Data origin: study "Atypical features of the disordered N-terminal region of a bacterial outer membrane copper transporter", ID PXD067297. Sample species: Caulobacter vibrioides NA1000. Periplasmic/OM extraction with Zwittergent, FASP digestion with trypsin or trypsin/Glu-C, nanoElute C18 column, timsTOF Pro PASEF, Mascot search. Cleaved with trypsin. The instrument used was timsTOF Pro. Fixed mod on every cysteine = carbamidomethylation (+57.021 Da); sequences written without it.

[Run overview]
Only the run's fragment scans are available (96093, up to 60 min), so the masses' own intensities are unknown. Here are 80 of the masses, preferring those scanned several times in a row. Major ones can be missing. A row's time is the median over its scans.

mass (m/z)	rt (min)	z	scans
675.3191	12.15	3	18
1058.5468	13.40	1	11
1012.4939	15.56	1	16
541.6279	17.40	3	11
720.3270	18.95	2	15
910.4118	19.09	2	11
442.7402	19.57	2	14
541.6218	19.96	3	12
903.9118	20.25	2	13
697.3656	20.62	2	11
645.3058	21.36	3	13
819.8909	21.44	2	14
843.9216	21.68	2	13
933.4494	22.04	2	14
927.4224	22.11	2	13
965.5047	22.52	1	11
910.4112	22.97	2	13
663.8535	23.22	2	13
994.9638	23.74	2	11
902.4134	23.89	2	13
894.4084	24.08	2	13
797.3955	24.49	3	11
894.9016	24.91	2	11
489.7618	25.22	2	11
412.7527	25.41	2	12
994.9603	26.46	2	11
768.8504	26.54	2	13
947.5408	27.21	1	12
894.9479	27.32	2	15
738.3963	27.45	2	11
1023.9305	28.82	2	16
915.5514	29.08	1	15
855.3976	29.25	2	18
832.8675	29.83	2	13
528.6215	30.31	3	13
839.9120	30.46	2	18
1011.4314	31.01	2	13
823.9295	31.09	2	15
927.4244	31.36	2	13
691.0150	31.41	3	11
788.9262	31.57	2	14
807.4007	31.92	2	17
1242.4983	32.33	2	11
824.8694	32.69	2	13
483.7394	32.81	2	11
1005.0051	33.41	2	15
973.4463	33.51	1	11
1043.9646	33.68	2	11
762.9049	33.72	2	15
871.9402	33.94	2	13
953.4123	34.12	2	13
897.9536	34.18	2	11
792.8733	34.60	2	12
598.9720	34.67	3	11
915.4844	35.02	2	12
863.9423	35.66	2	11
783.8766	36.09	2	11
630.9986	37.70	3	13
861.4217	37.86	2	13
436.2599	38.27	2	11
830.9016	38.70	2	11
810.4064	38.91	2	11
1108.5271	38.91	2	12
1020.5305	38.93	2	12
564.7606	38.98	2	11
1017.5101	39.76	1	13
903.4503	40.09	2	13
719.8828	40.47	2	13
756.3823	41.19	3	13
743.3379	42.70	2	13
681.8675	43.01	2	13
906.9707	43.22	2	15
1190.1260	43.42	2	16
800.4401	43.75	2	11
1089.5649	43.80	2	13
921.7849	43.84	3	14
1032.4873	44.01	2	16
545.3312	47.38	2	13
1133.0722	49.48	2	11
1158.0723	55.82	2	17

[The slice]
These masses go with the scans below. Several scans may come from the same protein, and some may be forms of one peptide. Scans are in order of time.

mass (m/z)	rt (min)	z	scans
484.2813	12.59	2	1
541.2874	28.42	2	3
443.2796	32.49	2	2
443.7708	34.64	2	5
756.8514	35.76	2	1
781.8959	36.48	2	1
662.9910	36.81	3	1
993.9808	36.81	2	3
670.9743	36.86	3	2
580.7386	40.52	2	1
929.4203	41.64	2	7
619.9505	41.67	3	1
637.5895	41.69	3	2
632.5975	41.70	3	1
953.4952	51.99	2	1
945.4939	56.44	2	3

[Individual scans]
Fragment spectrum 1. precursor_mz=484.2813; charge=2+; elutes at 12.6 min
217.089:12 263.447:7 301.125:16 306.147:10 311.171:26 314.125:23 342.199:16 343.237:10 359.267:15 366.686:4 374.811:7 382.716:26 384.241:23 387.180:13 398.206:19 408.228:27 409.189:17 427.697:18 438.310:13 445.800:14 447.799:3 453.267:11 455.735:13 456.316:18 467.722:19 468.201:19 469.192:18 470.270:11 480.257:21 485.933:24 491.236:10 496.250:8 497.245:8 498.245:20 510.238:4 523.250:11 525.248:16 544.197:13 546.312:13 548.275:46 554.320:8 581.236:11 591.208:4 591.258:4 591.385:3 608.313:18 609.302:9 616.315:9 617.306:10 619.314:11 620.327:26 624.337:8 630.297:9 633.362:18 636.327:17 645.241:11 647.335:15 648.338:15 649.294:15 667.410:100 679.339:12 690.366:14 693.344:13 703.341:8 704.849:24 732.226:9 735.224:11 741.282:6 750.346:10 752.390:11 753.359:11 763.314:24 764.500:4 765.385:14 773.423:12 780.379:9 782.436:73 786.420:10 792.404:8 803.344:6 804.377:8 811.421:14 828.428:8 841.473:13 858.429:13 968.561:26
Fragment ions: 359.267 [y3] | 456.316 [y4] | 667.410 [y6] | 782.436 [y7] | 398.206 [b4] | 609.302 [b6] | 438.310 [y4-18] | 382.716 [y7-18^2+] | 690.366 [b7-18] | 311.171 [int. NPV] | 408.228 [int. PNPV]
ID: GKDPNPVIK
Conf.: 98%

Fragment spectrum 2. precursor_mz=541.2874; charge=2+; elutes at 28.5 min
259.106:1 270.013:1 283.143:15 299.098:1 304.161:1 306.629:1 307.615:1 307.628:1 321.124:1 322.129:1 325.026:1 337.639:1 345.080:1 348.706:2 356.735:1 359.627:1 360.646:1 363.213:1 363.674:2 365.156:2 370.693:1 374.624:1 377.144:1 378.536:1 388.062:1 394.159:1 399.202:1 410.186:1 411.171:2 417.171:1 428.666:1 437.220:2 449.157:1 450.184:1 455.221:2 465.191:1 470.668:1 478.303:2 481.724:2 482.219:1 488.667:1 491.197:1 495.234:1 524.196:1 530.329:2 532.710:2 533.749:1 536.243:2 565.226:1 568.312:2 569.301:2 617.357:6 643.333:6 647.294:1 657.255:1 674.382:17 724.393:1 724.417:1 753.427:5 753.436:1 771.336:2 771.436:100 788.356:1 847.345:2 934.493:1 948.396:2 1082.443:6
Fragment ions: 530.329 [y6] | 617.357 [y7] | 674.382 [y8] | 771.436 [y9] | 934.493 [y10] | 753.427 [y9-18] | 283.143 [a2] | 455.221 [int. PGSGVG]
ID: FYPGSGVGIGK
Conf.: 99%

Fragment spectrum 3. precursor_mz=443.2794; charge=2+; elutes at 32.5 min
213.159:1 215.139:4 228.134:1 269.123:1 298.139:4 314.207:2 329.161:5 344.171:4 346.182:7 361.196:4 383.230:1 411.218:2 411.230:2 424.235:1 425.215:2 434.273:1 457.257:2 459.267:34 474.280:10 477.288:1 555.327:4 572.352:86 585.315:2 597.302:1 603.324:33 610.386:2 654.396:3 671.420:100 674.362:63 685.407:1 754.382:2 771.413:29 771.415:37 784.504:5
Fragment ions: 346.182 [y3] | 459.267 [y4] | 572.352 [y5] | 671.420 [y6] | 784.504 [y7] | 215.139 [b2] | 314.207 [b3] | 555.327 [y5-17] | 654.396 [y6-17] | 434.273 [precursor-18^2+] | 213.159 [int. LV] | 228.134 [int. LN]
ID: TLVLLNGR
Conf.: 95%
Probably mixed in: IPAEIWR, 2+, precursor 442.75. Ions: 361.196 [y2] | 474.280 [y3] | 603.324 [y4] | 674.362 [y5] | 771.415 [y6]

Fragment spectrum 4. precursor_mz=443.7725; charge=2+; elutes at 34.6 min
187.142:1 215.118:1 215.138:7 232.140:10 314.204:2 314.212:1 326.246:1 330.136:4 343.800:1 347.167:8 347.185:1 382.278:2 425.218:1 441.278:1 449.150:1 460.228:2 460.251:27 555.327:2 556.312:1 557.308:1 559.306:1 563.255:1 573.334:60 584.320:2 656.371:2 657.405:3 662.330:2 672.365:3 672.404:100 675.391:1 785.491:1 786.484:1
Against scan 3, this peptide measures about 0.99 Da heavier. The peaks in common include scan 3's b2 and b3. Moved by the same mass: that scan's y3 to 347.167, y4 to 460.251, y5 to 573.334, y6 to 672.404, y7 to 785.491.
Fragment ions: 232.140 [y2] | 347.167 [y3] | 460.251 [y4] | 573.334 [y5] | 672.404 [y6] | 785.491 [y7] | 215.138 [b2] | 314.204 [b3] | 330.136 [y3-17] | 556.312 [y5-17] | 187.142 [a2]
ID: TLVLLN[+0.9840]GR
Conf.: 95%
Could also be: TLVLIN[+0.9840]GR (confidence 5%)

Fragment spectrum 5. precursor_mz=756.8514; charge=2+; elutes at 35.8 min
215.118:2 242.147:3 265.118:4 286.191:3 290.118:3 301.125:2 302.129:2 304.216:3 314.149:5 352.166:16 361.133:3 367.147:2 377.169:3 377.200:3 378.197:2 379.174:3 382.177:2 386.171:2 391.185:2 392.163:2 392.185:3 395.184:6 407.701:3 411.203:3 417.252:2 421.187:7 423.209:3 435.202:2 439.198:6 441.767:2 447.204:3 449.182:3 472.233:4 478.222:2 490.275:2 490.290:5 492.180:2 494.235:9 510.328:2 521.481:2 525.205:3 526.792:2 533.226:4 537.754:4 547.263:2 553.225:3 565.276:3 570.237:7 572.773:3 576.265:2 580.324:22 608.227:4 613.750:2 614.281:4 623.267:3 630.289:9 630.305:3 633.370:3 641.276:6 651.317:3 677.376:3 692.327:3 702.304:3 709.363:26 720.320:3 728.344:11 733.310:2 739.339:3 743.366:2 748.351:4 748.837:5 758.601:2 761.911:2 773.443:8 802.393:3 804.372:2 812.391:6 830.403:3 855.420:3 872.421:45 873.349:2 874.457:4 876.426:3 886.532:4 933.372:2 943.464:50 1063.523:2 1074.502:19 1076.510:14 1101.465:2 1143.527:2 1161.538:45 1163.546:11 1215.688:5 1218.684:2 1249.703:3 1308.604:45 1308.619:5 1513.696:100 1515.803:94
Fragment ions: 417.252 [y3] | 580.324 [y4] | 709.363 [y5] | 872.421 [y6] | 943.464 [y7] | 472.233 [y7^2+] | 1074.502 [y8] | 537.754 [y8^2+] | 1161.538 [y9] | 1308.604 [y10] | 728.344 [y11^2+] | 352.166 [b3] | 439.198 [b4] | 570.237 [b5] | 641.276 [b6] | 933.372 [b8] | 286.191 [y2-17] | 692.327 [y5-17] | 1143.527 [y9-18] | 421.187 [b4-18] | 623.267 [b6-18] | 411.203 [a4] | 290.118 [int. SMA] | 382.177 [int. FFS]
ID: GFFSMAYEYNKR
Conf.: 99%

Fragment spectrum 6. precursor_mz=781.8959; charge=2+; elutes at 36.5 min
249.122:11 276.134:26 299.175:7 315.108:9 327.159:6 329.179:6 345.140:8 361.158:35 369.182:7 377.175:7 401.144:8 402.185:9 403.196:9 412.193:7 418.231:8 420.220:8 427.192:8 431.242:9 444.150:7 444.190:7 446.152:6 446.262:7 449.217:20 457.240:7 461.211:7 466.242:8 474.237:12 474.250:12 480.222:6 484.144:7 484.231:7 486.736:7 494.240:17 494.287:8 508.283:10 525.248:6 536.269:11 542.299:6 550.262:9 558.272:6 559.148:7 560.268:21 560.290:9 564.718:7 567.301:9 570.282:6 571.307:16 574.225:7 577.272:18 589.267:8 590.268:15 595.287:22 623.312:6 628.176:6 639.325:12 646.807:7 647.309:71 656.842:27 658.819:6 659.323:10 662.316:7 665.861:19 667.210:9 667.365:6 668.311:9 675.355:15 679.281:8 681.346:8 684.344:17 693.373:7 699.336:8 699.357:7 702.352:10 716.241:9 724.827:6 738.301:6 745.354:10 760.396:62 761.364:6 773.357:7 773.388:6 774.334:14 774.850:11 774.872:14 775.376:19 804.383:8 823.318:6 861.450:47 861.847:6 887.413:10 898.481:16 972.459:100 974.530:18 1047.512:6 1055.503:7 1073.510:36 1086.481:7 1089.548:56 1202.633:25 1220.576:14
Fragment ions: 431.242 [y4] | 560.268 [y5] | 647.309 [y6] | 760.396 [y7] | 861.450 [y8] | 974.530 [y9] | 1089.548 [y10] | 1202.633 [y11] | 665.861 [y12^2+] | 361.158 [b3] | 474.237 [b4] | 589.267 [b5] | 702.352 [b6] | 536.269 [y10-18^2+] | 656.842 [y12-18^2+] | 684.344 [b6-18] | 898.481 [b8-18] | 773.388 [precursor-17^2+]
ID: MTQIDLTLSENAAR
Conf.: 50%
Could also be: MTQLDLTLSENAAR (confidence 50%)

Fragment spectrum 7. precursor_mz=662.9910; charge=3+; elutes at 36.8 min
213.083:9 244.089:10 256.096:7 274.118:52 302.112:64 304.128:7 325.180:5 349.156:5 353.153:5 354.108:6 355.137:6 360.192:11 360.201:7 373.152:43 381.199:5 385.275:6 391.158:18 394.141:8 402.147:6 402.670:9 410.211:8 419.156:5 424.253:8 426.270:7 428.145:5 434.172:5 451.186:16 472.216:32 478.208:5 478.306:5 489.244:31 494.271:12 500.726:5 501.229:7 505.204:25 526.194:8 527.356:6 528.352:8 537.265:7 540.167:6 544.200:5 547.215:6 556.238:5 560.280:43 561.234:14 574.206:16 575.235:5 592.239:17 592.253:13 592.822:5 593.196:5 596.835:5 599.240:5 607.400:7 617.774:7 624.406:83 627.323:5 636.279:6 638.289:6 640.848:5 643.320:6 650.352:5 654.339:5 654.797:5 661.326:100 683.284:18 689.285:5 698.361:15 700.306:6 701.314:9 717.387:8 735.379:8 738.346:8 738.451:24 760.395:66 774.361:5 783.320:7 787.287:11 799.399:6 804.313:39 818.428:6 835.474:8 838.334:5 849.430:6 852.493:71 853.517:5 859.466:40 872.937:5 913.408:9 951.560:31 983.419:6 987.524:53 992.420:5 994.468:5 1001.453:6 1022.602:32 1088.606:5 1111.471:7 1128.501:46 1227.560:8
Fragment ions: 360.201 [y3] | 489.244 [y4] | 560.280 [y5] | 661.326 [y6] | 760.395 [y7] | 859.466 [y8] | 987.524 [y9] | 494.271 [y9^2+] | 698.361 [y13^2+] | 244.089 [b2] | 391.158 [b3] | 505.204 [b4] | 592.239 [b5] | 689.285 [b6] | 804.313 [b7] | 1128.501 [b10] | 1227.560 [b11] | 472.216 [y4-17] | 643.320 [y6-18] | 373.152 [b3-18] | 787.287 [b7-17] | 983.419 [b9-17] | 1111.471 [b10-17] | 424.253 [int. PVQV] | 426.270 [int. VQVV] | 537.265 [int. PDPVQ]
ID: NEFNSPDPVQVVTAEQGR
Conf.: 99%

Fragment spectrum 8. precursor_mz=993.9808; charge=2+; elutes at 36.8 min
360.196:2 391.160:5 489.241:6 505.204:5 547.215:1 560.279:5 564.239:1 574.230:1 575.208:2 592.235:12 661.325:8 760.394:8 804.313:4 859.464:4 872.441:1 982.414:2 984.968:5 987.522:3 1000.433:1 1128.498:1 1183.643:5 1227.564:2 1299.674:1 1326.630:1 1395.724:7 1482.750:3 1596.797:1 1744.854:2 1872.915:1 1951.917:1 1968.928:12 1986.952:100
The same neutral mass as scan 7, in a different charge state and at about the same time. The peaks in common include that scan's b11, y3, y4, y5, y6, y7, y8 and y9.
Fragment ions: 360.196 [y3] | 489.241 [y4] | 560.279 [y5] | 661.325 [y6] | 760.394 [y7] | 859.464 [y8] | 987.522 [y9] | 1183.643 [y11] | 1395.724 [y13] | 1482.750 [y14] | 1596.797 [y15] | 872.441 [y16^2+] | 1872.915 [y17] | 391.160 [b3] | 505.204 [b4] | 592.235 [b5] | 804.313 [b7] | 1000.433 [b9] | 1128.498 [b10] | 1227.564 [b11] | 1326.630 [b12] | 574.230 [b5-18] | 575.208 [b5-17] | 564.239 [a5] | 984.968 [precursor-18^2+] | 1986.952 [precursor]
ID: NEFNSPDPVQVVTAEQGR
Conf.: 99%

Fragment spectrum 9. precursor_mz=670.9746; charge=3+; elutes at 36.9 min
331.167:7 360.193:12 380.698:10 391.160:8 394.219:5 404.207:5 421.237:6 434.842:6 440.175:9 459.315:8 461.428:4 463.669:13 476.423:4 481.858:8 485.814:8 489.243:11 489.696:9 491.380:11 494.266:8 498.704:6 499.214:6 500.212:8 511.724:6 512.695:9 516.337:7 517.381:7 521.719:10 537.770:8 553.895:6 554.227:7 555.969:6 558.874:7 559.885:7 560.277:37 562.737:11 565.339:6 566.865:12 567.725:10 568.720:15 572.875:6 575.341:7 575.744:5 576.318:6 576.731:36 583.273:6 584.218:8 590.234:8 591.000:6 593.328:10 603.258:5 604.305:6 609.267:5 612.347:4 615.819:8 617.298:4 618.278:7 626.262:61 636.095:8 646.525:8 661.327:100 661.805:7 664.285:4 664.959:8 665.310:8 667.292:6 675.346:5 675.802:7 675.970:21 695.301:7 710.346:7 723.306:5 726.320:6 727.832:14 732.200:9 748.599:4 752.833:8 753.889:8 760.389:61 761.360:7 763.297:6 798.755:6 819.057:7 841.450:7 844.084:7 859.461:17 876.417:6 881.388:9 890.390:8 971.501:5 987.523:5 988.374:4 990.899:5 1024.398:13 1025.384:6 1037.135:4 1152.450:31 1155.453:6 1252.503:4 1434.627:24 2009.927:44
Against scan 7, the neutral mass is about 23.95 Da heavier. Recurring here: that scan's y3, y4, y5, y6, y7, y8, y9 and y9^2+. Moved by the same mass, divided by the ion's charge: that scan's b10 to 1152.450, y13^2+ to 710.346.
Fragment ions: 360.193 [y3] | 489.243 [y4] | 560.277 [y5] | 661.327 [y6] | 331.167 [y6^2+] | 760.389 [y7] | 380.698 [y7^2+] | 859.461 [y8] | 987.523 [y9] | 494.266 [y9^2+] | 661.805 [y12^2+] | 710.346 [y13^2+] | 391.160 [b3] | 1024.398 [b9] | 1152.450 [b10] | 841.450 [y8-18] | 421.237 [y8-18^2+] | 1434.627 [b13-17] | 664.959 [precursor-18^3+] | 665.310 [precursor-17^3+]
ID: NEFNSPDPVQVVTAEQGR, carrying an aluminium ion in place of three protons (+23.958 Da) at an undetermined site
Conf.: 90%

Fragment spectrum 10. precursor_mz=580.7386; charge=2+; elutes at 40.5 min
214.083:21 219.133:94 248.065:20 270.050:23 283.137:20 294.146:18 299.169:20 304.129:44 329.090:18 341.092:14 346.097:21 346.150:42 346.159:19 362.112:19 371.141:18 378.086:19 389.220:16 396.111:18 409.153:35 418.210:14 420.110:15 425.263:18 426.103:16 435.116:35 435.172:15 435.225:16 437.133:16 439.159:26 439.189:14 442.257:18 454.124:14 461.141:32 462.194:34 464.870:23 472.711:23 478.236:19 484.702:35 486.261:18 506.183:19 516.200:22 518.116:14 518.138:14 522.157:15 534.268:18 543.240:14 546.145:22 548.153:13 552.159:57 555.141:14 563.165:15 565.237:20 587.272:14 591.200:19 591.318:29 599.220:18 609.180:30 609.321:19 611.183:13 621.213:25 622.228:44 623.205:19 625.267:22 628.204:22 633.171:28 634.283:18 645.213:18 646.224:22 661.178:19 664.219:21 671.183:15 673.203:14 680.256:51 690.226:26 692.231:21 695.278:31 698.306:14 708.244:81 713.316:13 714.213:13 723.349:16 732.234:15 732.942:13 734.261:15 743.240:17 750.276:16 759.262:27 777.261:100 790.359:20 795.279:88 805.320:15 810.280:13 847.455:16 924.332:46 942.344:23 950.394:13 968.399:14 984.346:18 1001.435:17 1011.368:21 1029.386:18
Fragment ions: 219.133 [y2] | 609.321 [y6] | 552.159 [b5] | 609.180 [b6] | 708.244 [b7] | 795.279 [b8] | 942.344 [b9] | 1029.386 [b10] | 435.225 [y4-18] | 591.318 [y6-18] | 968.399 [y9-18] | 690.226 [b7-18] | 777.261 [b8-18] | 924.332 [b9-18] | 1011.368 [b10-18]
ID: SSCGCGVSFSI
Conf.: 99%

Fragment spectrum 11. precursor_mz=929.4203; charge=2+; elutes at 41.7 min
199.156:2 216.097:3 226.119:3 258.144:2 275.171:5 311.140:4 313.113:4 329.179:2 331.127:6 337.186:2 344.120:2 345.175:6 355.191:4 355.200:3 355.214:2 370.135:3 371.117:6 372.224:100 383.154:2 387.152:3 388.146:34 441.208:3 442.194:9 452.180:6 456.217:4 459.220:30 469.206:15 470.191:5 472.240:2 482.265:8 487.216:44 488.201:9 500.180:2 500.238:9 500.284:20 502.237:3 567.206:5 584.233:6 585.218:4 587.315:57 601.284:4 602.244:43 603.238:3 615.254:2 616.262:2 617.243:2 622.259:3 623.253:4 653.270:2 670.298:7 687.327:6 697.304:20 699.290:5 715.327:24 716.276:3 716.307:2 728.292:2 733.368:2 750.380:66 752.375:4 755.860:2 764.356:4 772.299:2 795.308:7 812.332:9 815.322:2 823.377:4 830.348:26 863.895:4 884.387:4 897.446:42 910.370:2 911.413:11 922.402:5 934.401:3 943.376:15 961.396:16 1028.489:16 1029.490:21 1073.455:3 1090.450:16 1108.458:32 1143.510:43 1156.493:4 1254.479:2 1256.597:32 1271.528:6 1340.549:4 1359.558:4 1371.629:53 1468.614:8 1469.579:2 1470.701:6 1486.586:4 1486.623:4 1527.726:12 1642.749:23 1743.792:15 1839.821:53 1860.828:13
Fragment ions: 275.171 [y2] | 372.224 [y3] | 500.284 [y4] | 587.315 [y5] | 750.380 [y6] | 897.446 [y7] | 1028.489 [y8] | 1143.510 [y9] | 1256.597 [y10] | 1371.629 [y11] | 1470.701 [y12] | 1527.726 [y13] | 764.356 [y13^2+] | 1642.749 [y14] | 1743.792 [y15] | 216.097 [b2] | 331.127 [b3] | 388.146 [b4] | 487.216 [b5] | 602.244 [b6] | 715.327 [b7] | 830.348 [b8] | 961.396 [b9] | 1108.458 [b10] | 1271.528 [b11] | 1486.623 [b13] | 258.144 [y2-17] | 355.200 [y3-17] | 863.895 [y15-17^2+] | 313.113 [b3-18] | 370.135 [b4-18] | 371.117 [b4-17] | 469.206 [b5-18] | 470.191 [b5-17] | 584.233 [b6-18] | 585.218 [b6-17] | 943.376 [b9-18] | 1090.450 [b10-18] | 1340.549 [b12-18] | 1468.614 [b13-18] | 1469.579 [b13-17] | 459.220 [a5] | 687.327 [a7] | 226.119 [int. QP] | 311.140 [int. FY] | 387.152 [int. DGVD] | 441.208 [int. SQPQ]
ID: NTDGVDLDMFYSQPQK
Conf.: 99%

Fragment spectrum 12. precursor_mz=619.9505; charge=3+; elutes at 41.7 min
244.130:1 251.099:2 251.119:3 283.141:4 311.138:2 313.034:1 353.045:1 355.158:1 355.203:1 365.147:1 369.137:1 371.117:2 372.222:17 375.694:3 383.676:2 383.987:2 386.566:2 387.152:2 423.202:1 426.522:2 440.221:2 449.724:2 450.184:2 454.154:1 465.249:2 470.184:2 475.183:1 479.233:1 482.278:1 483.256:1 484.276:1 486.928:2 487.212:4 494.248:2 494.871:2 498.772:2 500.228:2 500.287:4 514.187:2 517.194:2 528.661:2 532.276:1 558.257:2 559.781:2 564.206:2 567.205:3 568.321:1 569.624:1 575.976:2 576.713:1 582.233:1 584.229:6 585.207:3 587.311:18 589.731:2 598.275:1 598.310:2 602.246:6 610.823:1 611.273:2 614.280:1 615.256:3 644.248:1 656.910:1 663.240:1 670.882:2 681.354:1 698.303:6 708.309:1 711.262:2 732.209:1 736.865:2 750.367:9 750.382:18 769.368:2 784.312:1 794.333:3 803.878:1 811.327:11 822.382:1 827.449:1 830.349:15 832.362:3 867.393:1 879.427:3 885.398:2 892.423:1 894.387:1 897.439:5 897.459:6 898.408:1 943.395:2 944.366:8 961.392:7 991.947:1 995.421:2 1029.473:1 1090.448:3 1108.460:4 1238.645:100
The same neutral mass as scan 11, in a different charge state and at about the same time. The peaks in common include that scan's b8, b9, b10, y3, y4, y5, y6 and y7.
Fragment ions: 372.222 [y3] | 500.287 [y4] | 587.311 [y5] | 750.382 [y6] | 375.694 [y6^2+] | 897.439 [y7] | 487.212 [b5] | 602.246 [b6] | 830.349 [b8] | 961.392 [b9] | 1108.460 [b10] | 355.203 [y3-17] | 483.256 [y4-17] | 879.427 [y7-18] | 440.221 [y7-18^2+] | 371.117 [b4-17] | 470.184 [b5-17] | 584.229 [b6-18] | 585.207 [b6-17] | 698.303 [b7-17] | 943.395 [b9-18] | 944.366 [b9-17] | 1090.448 [b10-18] | 614.280 [precursor-17^3+] | 387.152 [int. DGVD] | 475.183 [int. DLDM]
ID: NTDGVDLDMFYSQPQK
Conf.: 99%

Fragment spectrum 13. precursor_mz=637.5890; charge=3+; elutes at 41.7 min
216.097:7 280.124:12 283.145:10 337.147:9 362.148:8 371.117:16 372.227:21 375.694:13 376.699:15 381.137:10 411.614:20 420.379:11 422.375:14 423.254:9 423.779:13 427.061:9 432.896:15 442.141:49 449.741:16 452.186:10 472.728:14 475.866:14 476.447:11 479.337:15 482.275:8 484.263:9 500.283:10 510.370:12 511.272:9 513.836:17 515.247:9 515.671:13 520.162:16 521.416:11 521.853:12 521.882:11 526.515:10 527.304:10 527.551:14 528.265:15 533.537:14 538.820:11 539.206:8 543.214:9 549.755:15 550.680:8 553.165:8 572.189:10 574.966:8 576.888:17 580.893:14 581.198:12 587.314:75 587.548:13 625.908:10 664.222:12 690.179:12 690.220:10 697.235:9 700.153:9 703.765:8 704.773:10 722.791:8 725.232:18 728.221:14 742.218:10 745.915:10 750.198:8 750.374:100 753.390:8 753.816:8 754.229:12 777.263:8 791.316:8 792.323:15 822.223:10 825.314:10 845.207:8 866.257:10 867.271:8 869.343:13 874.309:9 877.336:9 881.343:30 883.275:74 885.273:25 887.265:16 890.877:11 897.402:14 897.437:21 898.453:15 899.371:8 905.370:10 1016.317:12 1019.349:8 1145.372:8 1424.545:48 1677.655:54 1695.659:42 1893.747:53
Against scan 12, the neutral mass is about 52.92 Da heavier. Recurring here: that scan's y3, y4, y5, y6, y6^2+ and y7. Shifted by that mass: that scan's b8 to 883.275.
Fragment ions: 372.227 [y3] | 500.283 [y4] | 587.314 [y5] | 750.374 [y6] | 375.694 [y6^2+] | 897.437 [y7] | 1424.545 [y11] | 527.551 [y13^3+] | 1695.659 [y14] | 216.097 [b2] | 883.275 [b8] | 482.275 [y4-18] | 703.765 [y11-18^2+] | 1677.655 [y14-18] | 371.117 [b4-17]
ID: NTDGVDLDMFYSQPQK + an iron(III) ion in place of three protons (+52.911 Da) (site open)
Conf.: 90%

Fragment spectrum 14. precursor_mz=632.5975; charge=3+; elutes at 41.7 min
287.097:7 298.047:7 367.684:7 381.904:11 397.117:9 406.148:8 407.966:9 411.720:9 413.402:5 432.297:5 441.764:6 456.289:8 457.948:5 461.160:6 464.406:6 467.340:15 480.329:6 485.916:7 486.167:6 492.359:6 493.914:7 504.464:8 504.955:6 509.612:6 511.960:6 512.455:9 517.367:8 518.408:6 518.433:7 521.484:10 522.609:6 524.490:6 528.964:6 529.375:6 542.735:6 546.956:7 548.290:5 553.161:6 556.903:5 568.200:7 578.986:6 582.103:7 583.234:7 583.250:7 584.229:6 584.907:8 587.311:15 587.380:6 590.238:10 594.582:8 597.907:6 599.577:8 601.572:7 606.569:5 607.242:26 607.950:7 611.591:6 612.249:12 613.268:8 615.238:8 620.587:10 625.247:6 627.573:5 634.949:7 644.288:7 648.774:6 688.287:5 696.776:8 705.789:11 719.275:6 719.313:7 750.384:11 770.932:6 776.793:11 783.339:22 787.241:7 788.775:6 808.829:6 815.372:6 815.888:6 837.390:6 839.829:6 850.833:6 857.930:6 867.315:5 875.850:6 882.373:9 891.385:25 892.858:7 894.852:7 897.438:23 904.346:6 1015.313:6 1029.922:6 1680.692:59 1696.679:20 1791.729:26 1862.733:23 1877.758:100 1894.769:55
Fragment ions: 587.311 [y5] | 750.384 [y6] | 897.438 [y7] | 783.339 [y13^2+] | 1680.692 [y14] | 891.385 [y15^2+] | 594.582 [y15^3+] | 696.776 [y11-17^2+] | 882.373 [y15-18^2+]
ID: NTDGVDLDMFYSQPQK plus a calcium ion in place of two protons (+37.947 Da), site not determined
Conf.: 40%
Could also be: something else (confidence 60%)

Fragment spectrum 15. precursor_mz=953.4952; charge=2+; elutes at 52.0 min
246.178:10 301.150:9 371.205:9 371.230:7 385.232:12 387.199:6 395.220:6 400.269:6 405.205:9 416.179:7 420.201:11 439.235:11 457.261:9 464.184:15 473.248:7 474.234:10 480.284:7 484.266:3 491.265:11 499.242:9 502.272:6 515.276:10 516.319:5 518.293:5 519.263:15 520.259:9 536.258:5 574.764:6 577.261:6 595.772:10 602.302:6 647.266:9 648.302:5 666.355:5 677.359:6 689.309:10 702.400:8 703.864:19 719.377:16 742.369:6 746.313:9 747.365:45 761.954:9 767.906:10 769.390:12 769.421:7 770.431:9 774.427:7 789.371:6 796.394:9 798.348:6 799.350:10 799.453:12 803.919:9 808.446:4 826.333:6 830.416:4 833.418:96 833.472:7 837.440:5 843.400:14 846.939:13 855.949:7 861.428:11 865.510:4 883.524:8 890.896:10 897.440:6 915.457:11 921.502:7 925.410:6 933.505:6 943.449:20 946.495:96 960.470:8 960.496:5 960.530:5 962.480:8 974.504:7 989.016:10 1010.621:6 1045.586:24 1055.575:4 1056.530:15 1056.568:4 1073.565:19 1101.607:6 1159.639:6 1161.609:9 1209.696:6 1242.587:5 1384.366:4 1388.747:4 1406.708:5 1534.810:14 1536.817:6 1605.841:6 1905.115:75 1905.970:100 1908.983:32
Fragment ions: 405.205 [y3] | 518.293 [y4] | 833.418 [y7] | 946.495 [y8] | 1045.586 [y9] | 1534.810 [y13] | 767.906 [y13^2+] | 1605.841 [y14] | 846.939 [y15^2+] | 301.150 [b4] | 519.263 [b6] | 747.365 [b8] | 960.470 [b10] | 1073.565 [b11] | 387.199 [y3-18] | 769.421 [y7-64] | 843.400 [b9-18] | 943.449 [b10-17] | 1056.530 [b11-17] | 491.265 [a6] | 719.377 [a8] | 1905.970 [precursor]
ID: GGVSAFDLNVLPM[+15.9949]AITER
Conf.: 99%

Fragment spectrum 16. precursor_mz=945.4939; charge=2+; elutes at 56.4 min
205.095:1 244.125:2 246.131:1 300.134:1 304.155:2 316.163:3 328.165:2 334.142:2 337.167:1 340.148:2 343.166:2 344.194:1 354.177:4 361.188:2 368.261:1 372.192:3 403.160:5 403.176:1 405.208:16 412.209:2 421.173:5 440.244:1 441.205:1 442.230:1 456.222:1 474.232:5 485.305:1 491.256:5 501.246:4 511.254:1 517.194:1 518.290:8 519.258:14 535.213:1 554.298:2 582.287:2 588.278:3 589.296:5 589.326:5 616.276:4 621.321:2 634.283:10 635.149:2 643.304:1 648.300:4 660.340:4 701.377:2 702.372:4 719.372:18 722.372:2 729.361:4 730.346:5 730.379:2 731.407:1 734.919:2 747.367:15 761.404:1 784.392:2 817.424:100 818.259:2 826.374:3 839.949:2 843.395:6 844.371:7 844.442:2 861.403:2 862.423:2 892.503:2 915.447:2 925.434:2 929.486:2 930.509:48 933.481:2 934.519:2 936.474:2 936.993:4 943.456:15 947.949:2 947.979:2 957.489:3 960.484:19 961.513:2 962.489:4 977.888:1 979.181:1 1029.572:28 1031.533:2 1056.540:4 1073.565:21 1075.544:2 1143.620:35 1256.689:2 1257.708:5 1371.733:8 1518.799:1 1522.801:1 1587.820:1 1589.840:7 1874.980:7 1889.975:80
Against scan 15, this peptide measures about 16.00 Da lighter. Recurring here: that scan's b6, b8, b10, b11, y3 and y4. Shifted by that mass: scan 15's y7 to 817.424, y8 to 930.509, y9 to 1029.572, y13 to 1518.799, y14 to 1589.840.
Fragment ions: 405.208 [y3] | 518.290 [y4] | 589.326 [y5] | 817.424 [y7] | 930.509 [y8] | 1029.572 [y9] | 1143.620 [y10] | 1256.689 [y11] | 1371.733 [y12] | 1518.799 [y13] | 1589.840 [y14] | 372.192 [b5] | 519.258 [b6] | 634.283 [b7] | 747.367 [b8] | 861.403 [b9] | 960.484 [b10] | 1073.565 [b11] | 702.372 [y6-18] | 354.177 [b5-18] | 501.246 [b6-18] | 616.276 [b7-18] | 729.361 [b8-18] | 843.395 [b9-18] | 844.371 [b9-17] | 943.456 [b10-17] | 1056.540 [b11-17] | 344.194 [a5] | 719.372 [a8] | 936.474 [precursor-18^2+] | 936.993 [precursor-17^2+] | 1889.975 [precursor] | 334.142 [int. AFD] | 421.173 [int. SAFD] | 442.230 [int. DLNV]
ID: GGVSAFDLNVLPMAITER
Conf.: 99%

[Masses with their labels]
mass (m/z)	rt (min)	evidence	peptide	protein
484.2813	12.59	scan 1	GKDPNPVIK	Di-/tripeptide transporter (A0A0H3CBT4)
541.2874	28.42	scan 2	FYPGSGVGIGK	rpmA
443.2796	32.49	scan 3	TLVLLNGR	TonB-dependent outer membrane receptor (A0A0H3C8S1)
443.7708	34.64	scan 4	TLVLLN[+0.9840]GR	TonB-dependent outer membrane receptor (A0A0H3C8S1)
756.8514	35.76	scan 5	GFFSMAYEYNKR	TonB-dependent outer membrane receptor (A0A0H3C8S1)
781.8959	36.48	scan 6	MTQIDLTLSENAAR (I or L uncertain)	HesB protein family (A0A0H3C9R3)
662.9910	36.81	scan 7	NEFNSPDPVQVVTAEQGR	TonB-dependent outer membrane receptor (A0A0H3C8S1)
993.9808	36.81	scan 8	NEFNSPDPVQVVTAEQGR	TonB-dependent outer membrane receptor (A0A0H3C8S1)
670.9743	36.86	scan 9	NEFNSPDPVQVVTAEQGR with an aluminium ion in place of three protons (+23.958 Da); the site is not settled	TonB-dependent outer membrane receptor (A0A0H3C8S1)
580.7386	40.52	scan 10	SSCGCGVSFSI	HesB protein family (A0A0H3C9R3)
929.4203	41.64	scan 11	NTDGVDLDMFYSQPQK	TonB-dependent outer membrane receptor (A0A0H3C8S1)
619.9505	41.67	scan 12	NTDGVDLDMFYSQPQK	TonB-dependent outer membrane receptor (A0A0H3C8S1)
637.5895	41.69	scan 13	NTDGVDLDMFYSQPQK, carrying an iron(III) ion in place of three protons (+52.911 Da) at an undetermined site	TonB-dependent outer membrane receptor (A0A0H3C8S1)
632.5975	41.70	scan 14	NTDGVDLDMFYSQPQK with a calcium ion in place of two protons (+37.947 Da); the site is not settled (only a guess)	TonB-dependent outer membrane receptor (A0A0H3C8S1), if the peptide is right
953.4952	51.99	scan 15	GGVSAFDLNVLPM[+15.9949]AITER	TonB-dependent outer membrane receptor (A0A0H3C8S1)
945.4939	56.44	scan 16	GGVSAFDLNVLPMAITER	TonB-dependent outer membrane receptor (A0A0H3C8S1)

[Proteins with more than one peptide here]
- Scans 3, 4, 5, 7, 8, 9, 11, 12, 13, 15 and 16: 5 peptides of TonB-dependent outer membrane receptor (CCNA_01155, A0A0H3C8S1). These scans cover residues 53-70, 122-129, 138-155, 183-198 and 217-228 of its 977 residues. Scan 14 may belong here too.
- Scans 6 and 10: 2 peptides of HesB protein family (CCNA_02088, A0A0H3C9R3). These scans cover residues 1-14 and 100-110 of its 110 residues.